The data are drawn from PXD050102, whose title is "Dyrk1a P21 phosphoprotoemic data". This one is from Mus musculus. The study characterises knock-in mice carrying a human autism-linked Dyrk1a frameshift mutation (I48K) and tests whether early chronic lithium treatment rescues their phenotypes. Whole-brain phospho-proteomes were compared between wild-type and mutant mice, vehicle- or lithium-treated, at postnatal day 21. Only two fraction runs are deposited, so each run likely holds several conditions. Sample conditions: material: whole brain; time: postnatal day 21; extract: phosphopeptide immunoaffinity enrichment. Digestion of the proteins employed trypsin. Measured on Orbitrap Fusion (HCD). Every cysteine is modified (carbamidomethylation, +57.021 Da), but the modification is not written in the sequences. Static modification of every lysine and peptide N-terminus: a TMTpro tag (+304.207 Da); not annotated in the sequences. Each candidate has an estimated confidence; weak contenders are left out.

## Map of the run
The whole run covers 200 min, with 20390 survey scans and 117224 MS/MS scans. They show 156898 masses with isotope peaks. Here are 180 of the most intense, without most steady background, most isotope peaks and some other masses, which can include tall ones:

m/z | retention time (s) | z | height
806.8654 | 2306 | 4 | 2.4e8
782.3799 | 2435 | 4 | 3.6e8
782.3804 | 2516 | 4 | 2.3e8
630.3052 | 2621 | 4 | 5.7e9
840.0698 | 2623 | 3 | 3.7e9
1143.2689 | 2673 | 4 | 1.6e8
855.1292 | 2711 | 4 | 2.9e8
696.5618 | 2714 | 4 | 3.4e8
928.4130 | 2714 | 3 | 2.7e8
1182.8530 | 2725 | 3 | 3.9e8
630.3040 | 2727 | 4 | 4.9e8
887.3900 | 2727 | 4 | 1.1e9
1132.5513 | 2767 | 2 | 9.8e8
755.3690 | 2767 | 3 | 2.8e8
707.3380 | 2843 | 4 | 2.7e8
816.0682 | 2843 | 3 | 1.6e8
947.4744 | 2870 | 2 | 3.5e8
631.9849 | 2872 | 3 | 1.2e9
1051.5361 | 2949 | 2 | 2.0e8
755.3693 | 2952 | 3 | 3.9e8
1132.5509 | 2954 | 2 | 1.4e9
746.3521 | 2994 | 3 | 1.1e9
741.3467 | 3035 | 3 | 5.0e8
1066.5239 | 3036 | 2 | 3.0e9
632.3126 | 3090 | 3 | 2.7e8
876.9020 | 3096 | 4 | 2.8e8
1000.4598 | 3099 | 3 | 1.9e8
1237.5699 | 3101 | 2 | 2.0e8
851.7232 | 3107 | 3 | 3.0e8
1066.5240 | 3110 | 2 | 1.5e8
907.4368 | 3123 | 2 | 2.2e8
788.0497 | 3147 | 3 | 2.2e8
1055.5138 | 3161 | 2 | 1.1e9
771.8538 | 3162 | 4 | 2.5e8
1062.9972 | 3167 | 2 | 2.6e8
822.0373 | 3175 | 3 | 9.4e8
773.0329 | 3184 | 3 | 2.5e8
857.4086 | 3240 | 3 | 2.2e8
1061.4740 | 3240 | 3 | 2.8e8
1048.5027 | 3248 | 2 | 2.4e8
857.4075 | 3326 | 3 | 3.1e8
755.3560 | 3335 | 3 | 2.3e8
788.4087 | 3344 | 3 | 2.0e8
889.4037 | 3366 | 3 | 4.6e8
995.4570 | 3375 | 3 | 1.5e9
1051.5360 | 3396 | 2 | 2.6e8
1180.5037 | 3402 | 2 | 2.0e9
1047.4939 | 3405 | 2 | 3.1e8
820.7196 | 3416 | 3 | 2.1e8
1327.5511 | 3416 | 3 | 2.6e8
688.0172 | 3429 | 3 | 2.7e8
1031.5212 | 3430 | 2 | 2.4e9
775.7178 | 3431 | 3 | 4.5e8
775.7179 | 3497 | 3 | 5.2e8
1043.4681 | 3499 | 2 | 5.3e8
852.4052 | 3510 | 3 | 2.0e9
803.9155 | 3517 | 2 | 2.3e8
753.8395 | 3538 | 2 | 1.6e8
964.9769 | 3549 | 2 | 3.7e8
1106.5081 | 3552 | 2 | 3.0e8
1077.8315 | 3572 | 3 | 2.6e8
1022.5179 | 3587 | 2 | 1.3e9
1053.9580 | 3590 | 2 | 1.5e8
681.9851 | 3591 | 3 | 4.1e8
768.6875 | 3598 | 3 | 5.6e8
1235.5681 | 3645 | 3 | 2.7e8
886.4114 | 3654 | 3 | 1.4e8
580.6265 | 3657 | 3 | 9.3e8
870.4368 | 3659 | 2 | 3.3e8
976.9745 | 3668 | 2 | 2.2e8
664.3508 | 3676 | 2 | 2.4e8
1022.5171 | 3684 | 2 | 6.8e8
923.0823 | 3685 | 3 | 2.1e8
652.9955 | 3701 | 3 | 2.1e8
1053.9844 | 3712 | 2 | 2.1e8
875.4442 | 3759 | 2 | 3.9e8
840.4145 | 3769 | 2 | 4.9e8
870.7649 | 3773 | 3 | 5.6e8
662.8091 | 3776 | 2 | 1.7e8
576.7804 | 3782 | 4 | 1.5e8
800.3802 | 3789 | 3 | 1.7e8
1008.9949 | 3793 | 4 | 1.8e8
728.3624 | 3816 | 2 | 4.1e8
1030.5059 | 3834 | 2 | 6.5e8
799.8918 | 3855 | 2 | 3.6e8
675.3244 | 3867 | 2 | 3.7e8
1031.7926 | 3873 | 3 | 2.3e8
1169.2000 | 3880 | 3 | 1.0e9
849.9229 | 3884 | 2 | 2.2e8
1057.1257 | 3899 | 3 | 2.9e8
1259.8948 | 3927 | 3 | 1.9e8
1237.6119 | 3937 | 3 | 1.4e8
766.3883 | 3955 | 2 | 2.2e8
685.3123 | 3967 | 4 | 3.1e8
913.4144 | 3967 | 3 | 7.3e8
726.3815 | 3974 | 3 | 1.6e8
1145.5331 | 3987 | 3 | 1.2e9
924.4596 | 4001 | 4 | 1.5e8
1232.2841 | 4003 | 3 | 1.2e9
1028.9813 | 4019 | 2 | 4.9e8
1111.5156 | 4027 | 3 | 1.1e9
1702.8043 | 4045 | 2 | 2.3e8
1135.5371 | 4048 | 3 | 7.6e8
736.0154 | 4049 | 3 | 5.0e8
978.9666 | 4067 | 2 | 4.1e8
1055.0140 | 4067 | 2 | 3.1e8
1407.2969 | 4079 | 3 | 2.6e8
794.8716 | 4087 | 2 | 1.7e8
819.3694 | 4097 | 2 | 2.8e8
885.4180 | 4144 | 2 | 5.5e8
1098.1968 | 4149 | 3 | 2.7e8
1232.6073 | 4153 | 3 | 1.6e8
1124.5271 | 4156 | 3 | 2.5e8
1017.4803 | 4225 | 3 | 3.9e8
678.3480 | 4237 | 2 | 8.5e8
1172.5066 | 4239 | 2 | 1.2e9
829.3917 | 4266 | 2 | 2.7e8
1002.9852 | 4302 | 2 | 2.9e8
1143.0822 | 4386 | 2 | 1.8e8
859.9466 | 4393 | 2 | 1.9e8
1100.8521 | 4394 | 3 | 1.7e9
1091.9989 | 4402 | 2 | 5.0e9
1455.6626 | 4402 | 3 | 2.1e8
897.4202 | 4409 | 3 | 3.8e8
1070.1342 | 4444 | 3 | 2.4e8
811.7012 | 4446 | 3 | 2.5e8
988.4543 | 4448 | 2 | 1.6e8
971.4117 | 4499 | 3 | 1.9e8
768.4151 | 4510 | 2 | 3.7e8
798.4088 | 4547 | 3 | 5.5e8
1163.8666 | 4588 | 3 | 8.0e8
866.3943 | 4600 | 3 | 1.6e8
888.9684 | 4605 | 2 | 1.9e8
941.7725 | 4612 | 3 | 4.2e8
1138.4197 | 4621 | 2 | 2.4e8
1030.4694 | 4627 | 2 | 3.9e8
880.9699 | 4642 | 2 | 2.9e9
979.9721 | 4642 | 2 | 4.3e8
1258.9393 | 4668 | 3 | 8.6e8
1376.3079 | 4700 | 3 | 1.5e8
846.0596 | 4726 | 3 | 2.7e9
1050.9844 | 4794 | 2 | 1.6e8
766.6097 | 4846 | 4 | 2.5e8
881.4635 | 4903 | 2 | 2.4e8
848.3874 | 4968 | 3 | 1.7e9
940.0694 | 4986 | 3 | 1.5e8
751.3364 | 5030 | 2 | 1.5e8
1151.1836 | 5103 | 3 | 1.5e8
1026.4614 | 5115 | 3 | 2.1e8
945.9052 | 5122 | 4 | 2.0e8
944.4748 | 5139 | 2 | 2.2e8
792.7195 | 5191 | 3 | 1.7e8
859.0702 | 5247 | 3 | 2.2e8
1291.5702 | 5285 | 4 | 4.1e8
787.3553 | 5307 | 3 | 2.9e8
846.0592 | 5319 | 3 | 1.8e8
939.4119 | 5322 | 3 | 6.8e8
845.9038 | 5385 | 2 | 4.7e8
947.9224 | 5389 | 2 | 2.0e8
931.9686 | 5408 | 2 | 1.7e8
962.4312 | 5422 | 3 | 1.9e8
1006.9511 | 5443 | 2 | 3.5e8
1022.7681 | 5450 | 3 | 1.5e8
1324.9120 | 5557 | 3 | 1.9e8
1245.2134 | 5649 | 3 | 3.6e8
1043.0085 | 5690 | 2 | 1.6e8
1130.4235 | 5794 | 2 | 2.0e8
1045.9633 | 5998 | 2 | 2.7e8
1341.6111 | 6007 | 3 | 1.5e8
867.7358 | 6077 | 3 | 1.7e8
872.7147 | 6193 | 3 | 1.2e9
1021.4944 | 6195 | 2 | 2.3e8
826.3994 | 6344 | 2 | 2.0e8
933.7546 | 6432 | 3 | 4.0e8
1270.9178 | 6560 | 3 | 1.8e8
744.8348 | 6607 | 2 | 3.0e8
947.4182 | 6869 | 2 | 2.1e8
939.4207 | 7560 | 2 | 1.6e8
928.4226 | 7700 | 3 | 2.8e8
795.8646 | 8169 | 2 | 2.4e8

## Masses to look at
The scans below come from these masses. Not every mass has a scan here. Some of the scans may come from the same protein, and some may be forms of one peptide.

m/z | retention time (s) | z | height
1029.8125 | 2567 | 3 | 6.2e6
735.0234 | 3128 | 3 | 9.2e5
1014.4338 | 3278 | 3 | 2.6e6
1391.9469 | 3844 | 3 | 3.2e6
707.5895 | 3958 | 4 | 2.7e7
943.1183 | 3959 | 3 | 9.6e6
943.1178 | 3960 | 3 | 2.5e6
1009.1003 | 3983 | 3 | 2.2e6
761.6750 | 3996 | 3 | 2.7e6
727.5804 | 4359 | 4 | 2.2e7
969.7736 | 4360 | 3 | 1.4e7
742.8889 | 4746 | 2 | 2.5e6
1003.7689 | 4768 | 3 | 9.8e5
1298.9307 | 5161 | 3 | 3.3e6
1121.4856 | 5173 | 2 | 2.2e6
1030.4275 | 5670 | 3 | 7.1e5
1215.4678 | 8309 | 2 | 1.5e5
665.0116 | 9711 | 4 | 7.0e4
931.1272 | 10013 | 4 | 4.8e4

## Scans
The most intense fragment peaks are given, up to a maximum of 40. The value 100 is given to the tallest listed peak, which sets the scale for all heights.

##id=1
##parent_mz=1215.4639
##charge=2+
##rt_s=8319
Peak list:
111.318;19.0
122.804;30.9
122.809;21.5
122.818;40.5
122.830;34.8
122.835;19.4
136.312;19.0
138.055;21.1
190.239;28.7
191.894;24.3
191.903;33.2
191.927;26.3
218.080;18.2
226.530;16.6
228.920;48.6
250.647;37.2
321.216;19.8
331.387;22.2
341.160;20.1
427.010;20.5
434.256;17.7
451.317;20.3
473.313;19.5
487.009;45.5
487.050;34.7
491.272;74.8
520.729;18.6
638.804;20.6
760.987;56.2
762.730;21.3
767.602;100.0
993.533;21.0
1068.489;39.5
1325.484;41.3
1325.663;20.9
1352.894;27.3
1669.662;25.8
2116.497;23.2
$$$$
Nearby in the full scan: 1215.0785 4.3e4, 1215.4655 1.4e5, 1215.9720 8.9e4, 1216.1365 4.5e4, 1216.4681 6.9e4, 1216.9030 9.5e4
Match: not identified

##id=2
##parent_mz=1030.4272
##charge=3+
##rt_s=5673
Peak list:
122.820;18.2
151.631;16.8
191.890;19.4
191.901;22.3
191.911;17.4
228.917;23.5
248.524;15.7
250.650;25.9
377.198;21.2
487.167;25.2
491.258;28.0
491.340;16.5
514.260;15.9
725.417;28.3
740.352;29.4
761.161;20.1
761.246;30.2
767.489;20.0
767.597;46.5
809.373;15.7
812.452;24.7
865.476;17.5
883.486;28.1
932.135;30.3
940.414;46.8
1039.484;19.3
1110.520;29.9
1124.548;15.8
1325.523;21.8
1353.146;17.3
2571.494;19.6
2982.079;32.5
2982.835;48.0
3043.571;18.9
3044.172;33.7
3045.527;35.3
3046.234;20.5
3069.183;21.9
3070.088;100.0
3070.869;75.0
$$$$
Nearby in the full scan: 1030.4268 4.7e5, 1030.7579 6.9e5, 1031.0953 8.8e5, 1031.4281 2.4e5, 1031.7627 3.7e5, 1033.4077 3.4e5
Match: GYSISAGS(+79.97)DADTENEAVMS(+79.97)PEHAMR
Estimated confidence: 75%
Runners-up: GYSISAGSDADT(+79.97)ENEAVMS(+79.97)PEHAMR (15%)
The doubt is over which residue is modified.
Fragment annotation (best match):
y(8)-H3PO4 940.414
y(10)-H3PO4 1110.520
y(6) 740.352
b(4) 725.417
b(6) 883.486
b(5) 812.452
y(3) 377.198
y(9)-H3PO4 1039.484
b(6)-H2O 865.476
y(4) 514.260
b(9)-H3PO4 1124.548
y(7)-H3PO4 809.373

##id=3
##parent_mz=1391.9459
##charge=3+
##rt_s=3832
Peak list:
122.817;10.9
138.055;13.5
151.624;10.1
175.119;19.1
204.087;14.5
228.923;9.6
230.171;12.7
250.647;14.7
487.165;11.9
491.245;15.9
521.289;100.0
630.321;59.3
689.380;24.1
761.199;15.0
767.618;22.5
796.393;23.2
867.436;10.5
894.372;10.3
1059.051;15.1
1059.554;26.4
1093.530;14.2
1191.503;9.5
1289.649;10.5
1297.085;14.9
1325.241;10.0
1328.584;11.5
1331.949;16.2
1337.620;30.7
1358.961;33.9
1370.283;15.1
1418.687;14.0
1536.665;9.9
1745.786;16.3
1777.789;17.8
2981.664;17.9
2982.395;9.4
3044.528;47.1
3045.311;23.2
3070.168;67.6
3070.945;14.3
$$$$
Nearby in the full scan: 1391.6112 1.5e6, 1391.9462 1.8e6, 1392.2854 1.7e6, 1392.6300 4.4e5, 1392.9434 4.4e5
Match: TDPAPM(+15.99)APPPRGEEEEEEEEDEPVPEAPS(+79.97)PTQER picked at isotope +2
Estimated confidence: 90%
Fragment annotation:
b(2) 521.289
y(5) 630.321
b(4) 689.380
y(7)-H3PO4 796.393
y(1) 175.119
y(10)-H3PO4 1093.530
y(13)-H3PO4 1418.687
b(21)^2 1328.584
y(12)-H3PO4 1289.649
y(8)-H3PO4 867.436
y(7) 894.372
y(10) 1191.503

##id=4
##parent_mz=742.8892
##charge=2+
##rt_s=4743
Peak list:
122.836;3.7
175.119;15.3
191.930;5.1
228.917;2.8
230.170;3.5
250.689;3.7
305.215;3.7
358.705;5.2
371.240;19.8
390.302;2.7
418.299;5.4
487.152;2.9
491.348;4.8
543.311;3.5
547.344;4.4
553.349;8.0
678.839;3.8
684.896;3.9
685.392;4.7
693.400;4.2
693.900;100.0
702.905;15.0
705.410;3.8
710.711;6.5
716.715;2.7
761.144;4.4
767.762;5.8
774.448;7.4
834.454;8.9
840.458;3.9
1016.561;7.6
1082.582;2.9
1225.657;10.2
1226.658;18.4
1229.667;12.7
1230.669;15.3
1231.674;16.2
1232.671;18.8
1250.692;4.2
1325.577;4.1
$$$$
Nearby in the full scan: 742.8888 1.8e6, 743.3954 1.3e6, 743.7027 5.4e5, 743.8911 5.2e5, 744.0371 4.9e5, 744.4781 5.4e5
Match: LESAELS(+79.97)PVR
Estimated confidence: 99%
Fragment annotation:
precursor-H3PO4^2 693.900
y(3) 371.240
y(1) 175.119
b(5) 834.454
y(5)-H3PO4 553.349
b(7)-H3PO4 1016.561
b(1) 418.299
b(2) 547.344
y(8)-H3PO4 840.458
b(4) 705.410
whole tag 305.215
a(1) 390.302

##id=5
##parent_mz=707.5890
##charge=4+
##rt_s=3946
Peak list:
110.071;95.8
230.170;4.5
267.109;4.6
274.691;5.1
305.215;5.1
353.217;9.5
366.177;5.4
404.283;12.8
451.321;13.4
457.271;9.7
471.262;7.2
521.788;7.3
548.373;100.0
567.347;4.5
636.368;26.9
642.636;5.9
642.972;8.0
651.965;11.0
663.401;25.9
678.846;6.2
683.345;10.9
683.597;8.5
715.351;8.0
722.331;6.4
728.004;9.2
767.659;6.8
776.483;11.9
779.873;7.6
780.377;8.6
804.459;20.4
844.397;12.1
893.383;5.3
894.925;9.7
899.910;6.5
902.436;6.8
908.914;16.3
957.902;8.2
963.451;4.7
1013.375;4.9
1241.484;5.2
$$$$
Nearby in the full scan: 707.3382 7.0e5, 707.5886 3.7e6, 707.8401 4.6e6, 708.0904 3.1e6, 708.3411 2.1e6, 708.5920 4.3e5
Match: VYS(+79.97)PAHTEEEEEEHLDPK
Estimated confidence: 99%
Fragment annotation:
y(2) 548.373
immonium H 110.071
b(3)-H3PO4 636.368
y(3) 663.401
b(5)-H3PO4 804.459
b(13)-H3PO4^2 908.914
y(1) 451.321
b(1) 404.283
y(11)^2 844.397
y(4) 776.483
y(12)^2 894.925
y(5)^2 457.271
y(10)^2 iso1 780.377
b(13)^2 957.902
y(9)^2 715.351
y(13)^3 iso1 642.972
y(10)^2 779.873
b(6)-H3PO4^2 471.262
b(5) 902.436
y(13)^3 642.636
internal HLD 366.177
b(12)^2 893.383
whole tag 305.215
y(2)^2 274.691
y(13)^2 963.451
internal EH 267.109
b(2) 567.347

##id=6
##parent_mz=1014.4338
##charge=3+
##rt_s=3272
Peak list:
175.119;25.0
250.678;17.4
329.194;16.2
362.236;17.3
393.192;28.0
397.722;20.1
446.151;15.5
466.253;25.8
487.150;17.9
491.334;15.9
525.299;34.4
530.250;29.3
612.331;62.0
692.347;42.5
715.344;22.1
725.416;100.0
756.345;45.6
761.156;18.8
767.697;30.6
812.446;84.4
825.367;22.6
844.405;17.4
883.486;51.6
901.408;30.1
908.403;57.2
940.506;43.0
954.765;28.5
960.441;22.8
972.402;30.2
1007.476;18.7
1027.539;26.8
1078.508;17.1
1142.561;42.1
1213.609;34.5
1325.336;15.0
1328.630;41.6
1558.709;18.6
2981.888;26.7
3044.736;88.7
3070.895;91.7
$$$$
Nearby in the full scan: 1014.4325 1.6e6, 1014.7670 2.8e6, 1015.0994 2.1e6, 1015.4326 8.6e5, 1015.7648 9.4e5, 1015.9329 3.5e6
Match: GYSISAGSDADTENEAVM(+15.99)S(+79.97)PEHAM(+15.99)R
Estimated confidence: 99%
Fragment annotation:
b(4) 725.416
b(5) 812.446
b(3) 612.331
b(6) 883.486
y(6) 756.345
b(7) 940.506
y(6)-CH4SO 692.347
b(9) 1142.561
b(11) 1328.630
b(10) 1213.609
b(2) 525.299
y(8)-H3PO4 972.402
y(4) 530.250
y(3) 393.192
b(8) 1027.539
y(4)-CH4SO 466.253
y(1) 175.119
y(7)-H3PO4 825.367
b(13) 1558.709
b(1) 362.236
y(3)-CH4SO 329.194

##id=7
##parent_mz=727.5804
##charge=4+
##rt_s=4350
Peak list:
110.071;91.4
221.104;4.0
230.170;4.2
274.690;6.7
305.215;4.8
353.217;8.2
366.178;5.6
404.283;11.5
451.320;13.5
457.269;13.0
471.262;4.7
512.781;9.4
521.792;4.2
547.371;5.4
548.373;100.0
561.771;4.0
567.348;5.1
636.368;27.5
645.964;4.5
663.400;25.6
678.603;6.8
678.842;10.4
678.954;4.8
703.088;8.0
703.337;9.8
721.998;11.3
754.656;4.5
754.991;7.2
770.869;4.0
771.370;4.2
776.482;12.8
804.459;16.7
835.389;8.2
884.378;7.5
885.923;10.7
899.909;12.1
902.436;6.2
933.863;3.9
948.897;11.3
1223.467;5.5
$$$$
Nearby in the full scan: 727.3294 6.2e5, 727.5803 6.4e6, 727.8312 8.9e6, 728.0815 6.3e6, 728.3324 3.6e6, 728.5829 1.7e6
Compared with scan 5, this peptide measures about 79.97 Da heavier. Shared peaks include scan 5's b(1), b(2), b(5), y(1), y(2), y(2)^2, y(3) and y(4).
Match: VYS(+79.97)PAHT(+79.97)EEEEEEHLDPK
Estimated confidence: 99%
Fragment annotation:
y(2) 548.373
immonium H 110.071
b(3)-H3PO4 636.368
y(3) 663.400
b(5)-H3PO4 804.459
y(1) 451.320
y(4) 776.482
b(1) 404.283
b(13)-H3PO4^2 948.897
y(12)-H3PO4^2 885.923
precursor-H3PO4^4 iso1 703.337
precursor-H3PO4^4 703.088
b(12)-H3PO4^2 884.378
y(2)^2 274.690
b(5) 902.436
internal HLD 366.178
b(2) 567.348
whole tag 305.215
b(6)-H3PO4^2 471.262
y(6)^2 521.792
y(10)-NH3^2 771.370
b(7)-H3PO4^2 561.771
y(10)-H2O^2 770.869

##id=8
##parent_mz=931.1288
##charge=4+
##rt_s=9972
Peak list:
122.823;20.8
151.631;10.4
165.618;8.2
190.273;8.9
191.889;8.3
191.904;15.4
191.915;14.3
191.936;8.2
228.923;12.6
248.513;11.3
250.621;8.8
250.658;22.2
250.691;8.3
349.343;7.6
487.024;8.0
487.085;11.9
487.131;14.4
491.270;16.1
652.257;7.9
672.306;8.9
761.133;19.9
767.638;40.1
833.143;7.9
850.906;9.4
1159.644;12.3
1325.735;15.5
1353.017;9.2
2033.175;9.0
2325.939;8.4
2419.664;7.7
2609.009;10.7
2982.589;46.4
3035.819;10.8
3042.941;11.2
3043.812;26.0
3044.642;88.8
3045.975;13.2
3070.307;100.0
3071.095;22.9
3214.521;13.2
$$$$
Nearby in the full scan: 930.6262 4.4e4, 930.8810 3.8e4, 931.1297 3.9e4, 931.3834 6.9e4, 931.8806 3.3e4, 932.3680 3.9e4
Match: none found

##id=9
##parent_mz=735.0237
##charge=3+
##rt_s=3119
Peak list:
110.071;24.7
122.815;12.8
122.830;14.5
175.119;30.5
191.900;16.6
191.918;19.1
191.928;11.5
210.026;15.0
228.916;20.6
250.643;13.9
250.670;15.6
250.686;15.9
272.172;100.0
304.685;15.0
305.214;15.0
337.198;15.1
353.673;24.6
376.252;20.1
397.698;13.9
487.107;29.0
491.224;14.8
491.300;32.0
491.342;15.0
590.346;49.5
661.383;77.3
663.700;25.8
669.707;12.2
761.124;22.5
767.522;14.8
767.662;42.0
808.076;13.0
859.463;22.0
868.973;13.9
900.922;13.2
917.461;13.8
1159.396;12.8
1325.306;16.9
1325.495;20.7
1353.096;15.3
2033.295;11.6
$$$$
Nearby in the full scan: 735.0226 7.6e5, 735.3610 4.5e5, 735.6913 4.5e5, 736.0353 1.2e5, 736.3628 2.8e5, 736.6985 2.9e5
Match: AVDAPPSSVTST(+79.97)PRT(+79.97)PR
Estimated confidence: 50%
Runners-up: AVDAPPS(+79.97)SVTSTPRT(+79.97)PR (10%); AVDAPPSS(+79.97)VTSTPRT(+79.97)PR (10%); AVDAPPSSVTS(+79.97)TPRT(+79.97)PR (10%)
The doubt is over which residue is modified.
Fragment annotation (best match):
y(2) 272.172
b(4) 661.383
b(3) 590.346
y(1) 175.119
y(5)^2 353.673
b(1) 376.252
y(5)-H3PO4^2 304.685
whole tag 305.214
b(15)-H3PO4^2 917.461

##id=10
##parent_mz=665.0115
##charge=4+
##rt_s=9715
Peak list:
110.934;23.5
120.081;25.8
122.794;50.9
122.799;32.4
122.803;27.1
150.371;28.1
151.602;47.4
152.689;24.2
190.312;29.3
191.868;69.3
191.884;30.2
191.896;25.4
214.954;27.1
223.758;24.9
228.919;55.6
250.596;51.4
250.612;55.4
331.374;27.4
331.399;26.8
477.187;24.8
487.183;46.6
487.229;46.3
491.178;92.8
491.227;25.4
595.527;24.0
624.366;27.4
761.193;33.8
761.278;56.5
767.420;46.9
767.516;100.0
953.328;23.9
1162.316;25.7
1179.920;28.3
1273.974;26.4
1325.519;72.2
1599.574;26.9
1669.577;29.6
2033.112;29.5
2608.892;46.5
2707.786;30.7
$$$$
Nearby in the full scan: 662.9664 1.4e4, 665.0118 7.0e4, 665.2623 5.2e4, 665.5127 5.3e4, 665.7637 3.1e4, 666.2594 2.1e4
Match: no reliable match

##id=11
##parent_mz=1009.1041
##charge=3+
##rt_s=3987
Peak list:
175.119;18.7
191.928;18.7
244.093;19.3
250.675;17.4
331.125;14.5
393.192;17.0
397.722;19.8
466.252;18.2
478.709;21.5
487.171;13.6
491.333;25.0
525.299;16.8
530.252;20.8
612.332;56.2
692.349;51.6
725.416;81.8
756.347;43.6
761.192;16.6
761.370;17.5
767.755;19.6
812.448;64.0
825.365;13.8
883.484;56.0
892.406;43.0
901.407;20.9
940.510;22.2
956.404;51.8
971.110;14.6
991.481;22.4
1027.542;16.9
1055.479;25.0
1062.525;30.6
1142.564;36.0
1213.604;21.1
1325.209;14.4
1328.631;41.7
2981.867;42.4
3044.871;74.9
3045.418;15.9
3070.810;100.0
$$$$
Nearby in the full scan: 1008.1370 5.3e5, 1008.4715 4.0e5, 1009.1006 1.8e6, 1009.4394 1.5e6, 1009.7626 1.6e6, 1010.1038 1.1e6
Relative to scan 6, this peptide measures about 15.99 Da lighter. Shared peaks include scan 6's b(8), b(9), b(10), b(11), y(1), y(3), y(4) and y(6).
Match: GYSISAGSDADTENEAVMS(+79.97)PEHAM(+15.99)R
Estimated confidence: 99%
Fragment annotation:
b(4) 725.416
b(5) 812.448
b(3) 612.332
b(6) 883.484
y(8)-H3PO4 956.404
y(6)-CH4SO 692.349
y(6) 756.347
b(11) 1328.631
b(9) 1142.564
y(9)-H3PO4 1055.479
b(7) 940.510
y(8)-H3PO4^2 478.709
b(10) 1213.604
y(4) 530.252
internal EN 244.093
y(1) 175.119
y(4)-CH4SO 466.252
y(3) 393.192
b(8) 1027.542
b(2) 525.299
internal AGSD 331.125
y(7)-H3PO4 825.365

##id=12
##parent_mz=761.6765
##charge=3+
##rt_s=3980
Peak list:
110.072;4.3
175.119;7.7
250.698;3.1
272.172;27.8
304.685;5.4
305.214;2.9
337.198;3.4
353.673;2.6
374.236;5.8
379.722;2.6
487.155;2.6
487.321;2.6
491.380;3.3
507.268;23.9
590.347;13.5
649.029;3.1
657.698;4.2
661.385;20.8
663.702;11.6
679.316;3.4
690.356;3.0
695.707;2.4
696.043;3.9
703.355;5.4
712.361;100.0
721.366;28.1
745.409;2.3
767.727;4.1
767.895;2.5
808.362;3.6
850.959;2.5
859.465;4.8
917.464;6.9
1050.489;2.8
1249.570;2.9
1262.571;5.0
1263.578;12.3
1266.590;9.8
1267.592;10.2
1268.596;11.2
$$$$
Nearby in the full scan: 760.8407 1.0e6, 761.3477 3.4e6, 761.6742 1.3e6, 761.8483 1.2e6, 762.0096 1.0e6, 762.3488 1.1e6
Match: AVDAPPSS(+79.97)VTST(+79.97)PRT(+79.97)PR
Estimated confidence: 20%
Runners-up: AVDAPPS(+79.97)SVTST(+79.97)PRT(+79.97)PR (20%); AVDAPPSSVTS(+79.97)T(+79.97)PRT(+79.97)PR (15%); AVDAPPSSVT(+79.97)ST(+79.97)PRT(+79.97)PR (10%)
The doubt is over which residue is modified.
Fragment annotation (best match):
y(2) 272.172
b(4) 661.385
b(3) 590.347
y(1) 175.119
y(5)-H3PO4^2 304.685
whole tag 305.214
y(5)^2 353.673

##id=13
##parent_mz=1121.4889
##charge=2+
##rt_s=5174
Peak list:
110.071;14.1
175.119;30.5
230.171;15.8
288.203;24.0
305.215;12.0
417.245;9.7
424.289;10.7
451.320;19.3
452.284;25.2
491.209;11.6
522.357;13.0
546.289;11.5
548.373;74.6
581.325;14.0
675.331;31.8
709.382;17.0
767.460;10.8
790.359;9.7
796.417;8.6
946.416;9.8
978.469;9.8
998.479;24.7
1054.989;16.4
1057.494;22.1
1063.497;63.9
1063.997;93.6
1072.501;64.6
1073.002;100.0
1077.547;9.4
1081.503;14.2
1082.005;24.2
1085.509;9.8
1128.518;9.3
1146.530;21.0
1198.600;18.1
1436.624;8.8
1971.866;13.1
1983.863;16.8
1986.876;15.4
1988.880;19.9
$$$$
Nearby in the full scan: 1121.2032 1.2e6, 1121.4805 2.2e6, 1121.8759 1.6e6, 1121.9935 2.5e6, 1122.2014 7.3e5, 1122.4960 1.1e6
Match: FEQSSDSISS(+79.97)DEEELR
Estimated confidence: 70%
Runners-up: FEQSSDSIS(+79.97)SDEEELR (30%)
The doubt is over which residue is modified.
Fragment annotation (best match):
precursor-H3PO4^2 iso1 1073.002
precursor-H3PO4^2 1072.501
y(5) 675.331
y(1) 175.119
b(1) 452.284
b(6) 998.479
y(2) 288.203
y(10)-H3PO4 1146.530
b(8) 1198.600
b(3) 709.382
b(2) 581.325
whole tag 305.215
y(4) 546.289
a(1) 424.289
y(8)-H3PO4 946.416
b(7) 1085.509
y(6) 790.359
y(3) 417.245
b(4) 796.417

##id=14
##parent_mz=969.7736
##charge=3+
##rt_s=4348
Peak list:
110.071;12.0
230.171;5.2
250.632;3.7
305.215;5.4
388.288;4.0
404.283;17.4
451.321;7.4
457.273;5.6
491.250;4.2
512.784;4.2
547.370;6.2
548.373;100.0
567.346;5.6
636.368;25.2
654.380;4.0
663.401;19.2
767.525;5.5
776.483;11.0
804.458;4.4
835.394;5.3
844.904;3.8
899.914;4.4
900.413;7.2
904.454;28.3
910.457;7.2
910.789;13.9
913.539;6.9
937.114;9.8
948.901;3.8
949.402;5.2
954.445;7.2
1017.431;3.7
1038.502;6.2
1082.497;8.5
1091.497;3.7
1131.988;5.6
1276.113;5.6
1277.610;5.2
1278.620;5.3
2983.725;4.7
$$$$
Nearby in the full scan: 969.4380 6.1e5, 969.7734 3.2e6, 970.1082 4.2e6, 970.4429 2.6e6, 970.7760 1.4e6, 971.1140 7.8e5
The same neutral mass as scan 7, in a different charge state and at about the same time. Recurring here: that scan's b(1), b(2), y(1), y(2), y(3) and y(4).
Match: VYS(+79.97)PAHT(+79.97)EEEEEEHLDPK
Estimated confidence: 99%
Fragment annotation:
y(2) 548.373
b(3)-H3PO4 636.368
y(3) 663.401
b(1) 404.283
immonium H 110.071
y(4) 776.483
precursor-H3PO4^3 937.114
y(1) 451.321
y(13)-H3PO4^2 954.445
y(5) 913.539
y(15)-H3PO4^2 1038.502
b(2) 567.346
y(5)^2 457.273
whole tag 305.215
y(11)-H2O^2 835.394
b(13)-H3PO4^2 iso1 949.402
b(5)-H3PO4 804.458
b(13)-H3PO4^2 948.901
b(14)-H3PO4^2 1017.431

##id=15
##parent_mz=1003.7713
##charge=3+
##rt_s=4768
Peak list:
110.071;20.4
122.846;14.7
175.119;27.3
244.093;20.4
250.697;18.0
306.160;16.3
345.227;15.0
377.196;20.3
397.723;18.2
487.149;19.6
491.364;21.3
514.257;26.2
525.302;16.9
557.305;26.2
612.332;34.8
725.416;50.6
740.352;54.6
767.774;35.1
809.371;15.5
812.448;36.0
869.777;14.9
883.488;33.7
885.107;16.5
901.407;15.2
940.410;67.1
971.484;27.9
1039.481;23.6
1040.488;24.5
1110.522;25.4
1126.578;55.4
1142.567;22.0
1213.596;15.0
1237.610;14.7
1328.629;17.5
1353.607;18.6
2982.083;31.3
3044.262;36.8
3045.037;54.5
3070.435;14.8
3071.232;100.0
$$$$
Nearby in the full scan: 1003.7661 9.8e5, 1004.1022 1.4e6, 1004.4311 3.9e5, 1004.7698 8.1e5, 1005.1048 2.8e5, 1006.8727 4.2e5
Relative to scan 11, this peptide measures about 16.00 Da lighter. Shared peaks include that scan's b(3), b(4), b(5), b(6), b(9), b(10), b(11) and y(1). Moved by the same mass: scan 11's y(3) to 377.196, y(4) to 514.257, y(6) to 740.352.
Match: GYSISAGSDADTENEAVMS(+79.97)PEHAMR
Estimated confidence: 99%
Fragment annotation:
y(8)-H3PO4 940.410
y(6) 740.352
b(4) 725.416
b(5) 812.448
b(3) 612.332
b(6) 883.488
y(1) 175.119
y(4) 514.257
y(10)-H3PO4 1110.522
y(9)-H3PO4 iso1 1040.488
y(9)-H3PO4 1039.481
b(9) 1142.567
immonium H 110.071
internal EN 244.093
y(3) 377.196
y(12)-H3PO4 1353.607
b(11) 1328.629
b(2) 525.302
y(2) 306.160
y(7)-H3PO4 809.371
b(10) 1213.596

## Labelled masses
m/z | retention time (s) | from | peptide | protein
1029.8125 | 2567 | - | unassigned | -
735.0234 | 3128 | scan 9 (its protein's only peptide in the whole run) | AVDAPPSSVTST(+79.97)PRT(+79.97)PR (site uncertain) | Clip3 (rests on one peptide)
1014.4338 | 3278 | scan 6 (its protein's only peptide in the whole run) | GYSISAGSDADTENEAVM(+15.99)S(+79.97)PEHAM(+15.99)R | Tenm3 (rests on one peptide)
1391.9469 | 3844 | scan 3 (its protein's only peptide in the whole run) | TDPAPM(+15.99)APPPRGEEEEEEEEDEPVPEAPS(+79.97)PTQER picked at isotope +2 | Clip3 (rests on one peptide)
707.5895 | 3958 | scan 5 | VYS(+79.97)PAHTEEEEEEHLDPK | Arid1a
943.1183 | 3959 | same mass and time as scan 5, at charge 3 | VYS(+79.97)PAHTEEEEEEHLDPK | Arid1a
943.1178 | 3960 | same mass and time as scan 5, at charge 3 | VYS(+79.97)PAHTEEEEEEHLDPK | Arid1a
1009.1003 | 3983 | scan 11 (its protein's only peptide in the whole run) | GYSISAGSDADTENEAVMS(+79.97)PEHAM(+15.99)R | Tenm3 (rests on one peptide)
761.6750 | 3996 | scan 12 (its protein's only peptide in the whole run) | AVDAPPSS(+79.97)VTST(+79.97)PRT(+79.97)PR (only a guess) | Clip3, if the peptide is right (rests on one peptide)
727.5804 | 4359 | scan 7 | VYS(+79.97)PAHT(+79.97)EEEEEEHLDPK | Arid1a
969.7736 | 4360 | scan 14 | VYS(+79.97)PAHT(+79.97)EEEEEEHLDPK | Arid1a
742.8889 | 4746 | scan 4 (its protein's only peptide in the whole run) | LESAELS(+79.97)PVR | Pde1c (rests on one peptide)
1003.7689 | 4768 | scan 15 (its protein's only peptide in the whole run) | GYSISAGSDADTENEAVMS(+79.97)PEHAMR | Tenm3 (rests on one peptide)
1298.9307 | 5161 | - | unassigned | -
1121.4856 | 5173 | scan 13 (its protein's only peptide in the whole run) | FEQSSDSISS(+79.97)DEEELR (site uncertain) | Rundc3b (rests on one peptide)
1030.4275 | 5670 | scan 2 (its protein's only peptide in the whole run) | GYSISAGS(+79.97)DADTENEAVMS(+79.97)PEHAMR (site uncertain) | Tenm3 (rests on one peptide)
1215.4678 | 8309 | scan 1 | unassigned | -
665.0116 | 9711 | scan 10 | unassigned | -
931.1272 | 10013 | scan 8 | unassigned | -

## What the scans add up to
- Scans 3 and 9: 2 peptides of CAP-Gly domain-containing linker protein 3 (Clip3, B9EHT4). These scans cover residues 4-37 and 363-379 of its 547 residues. Scan 12 may belong here too.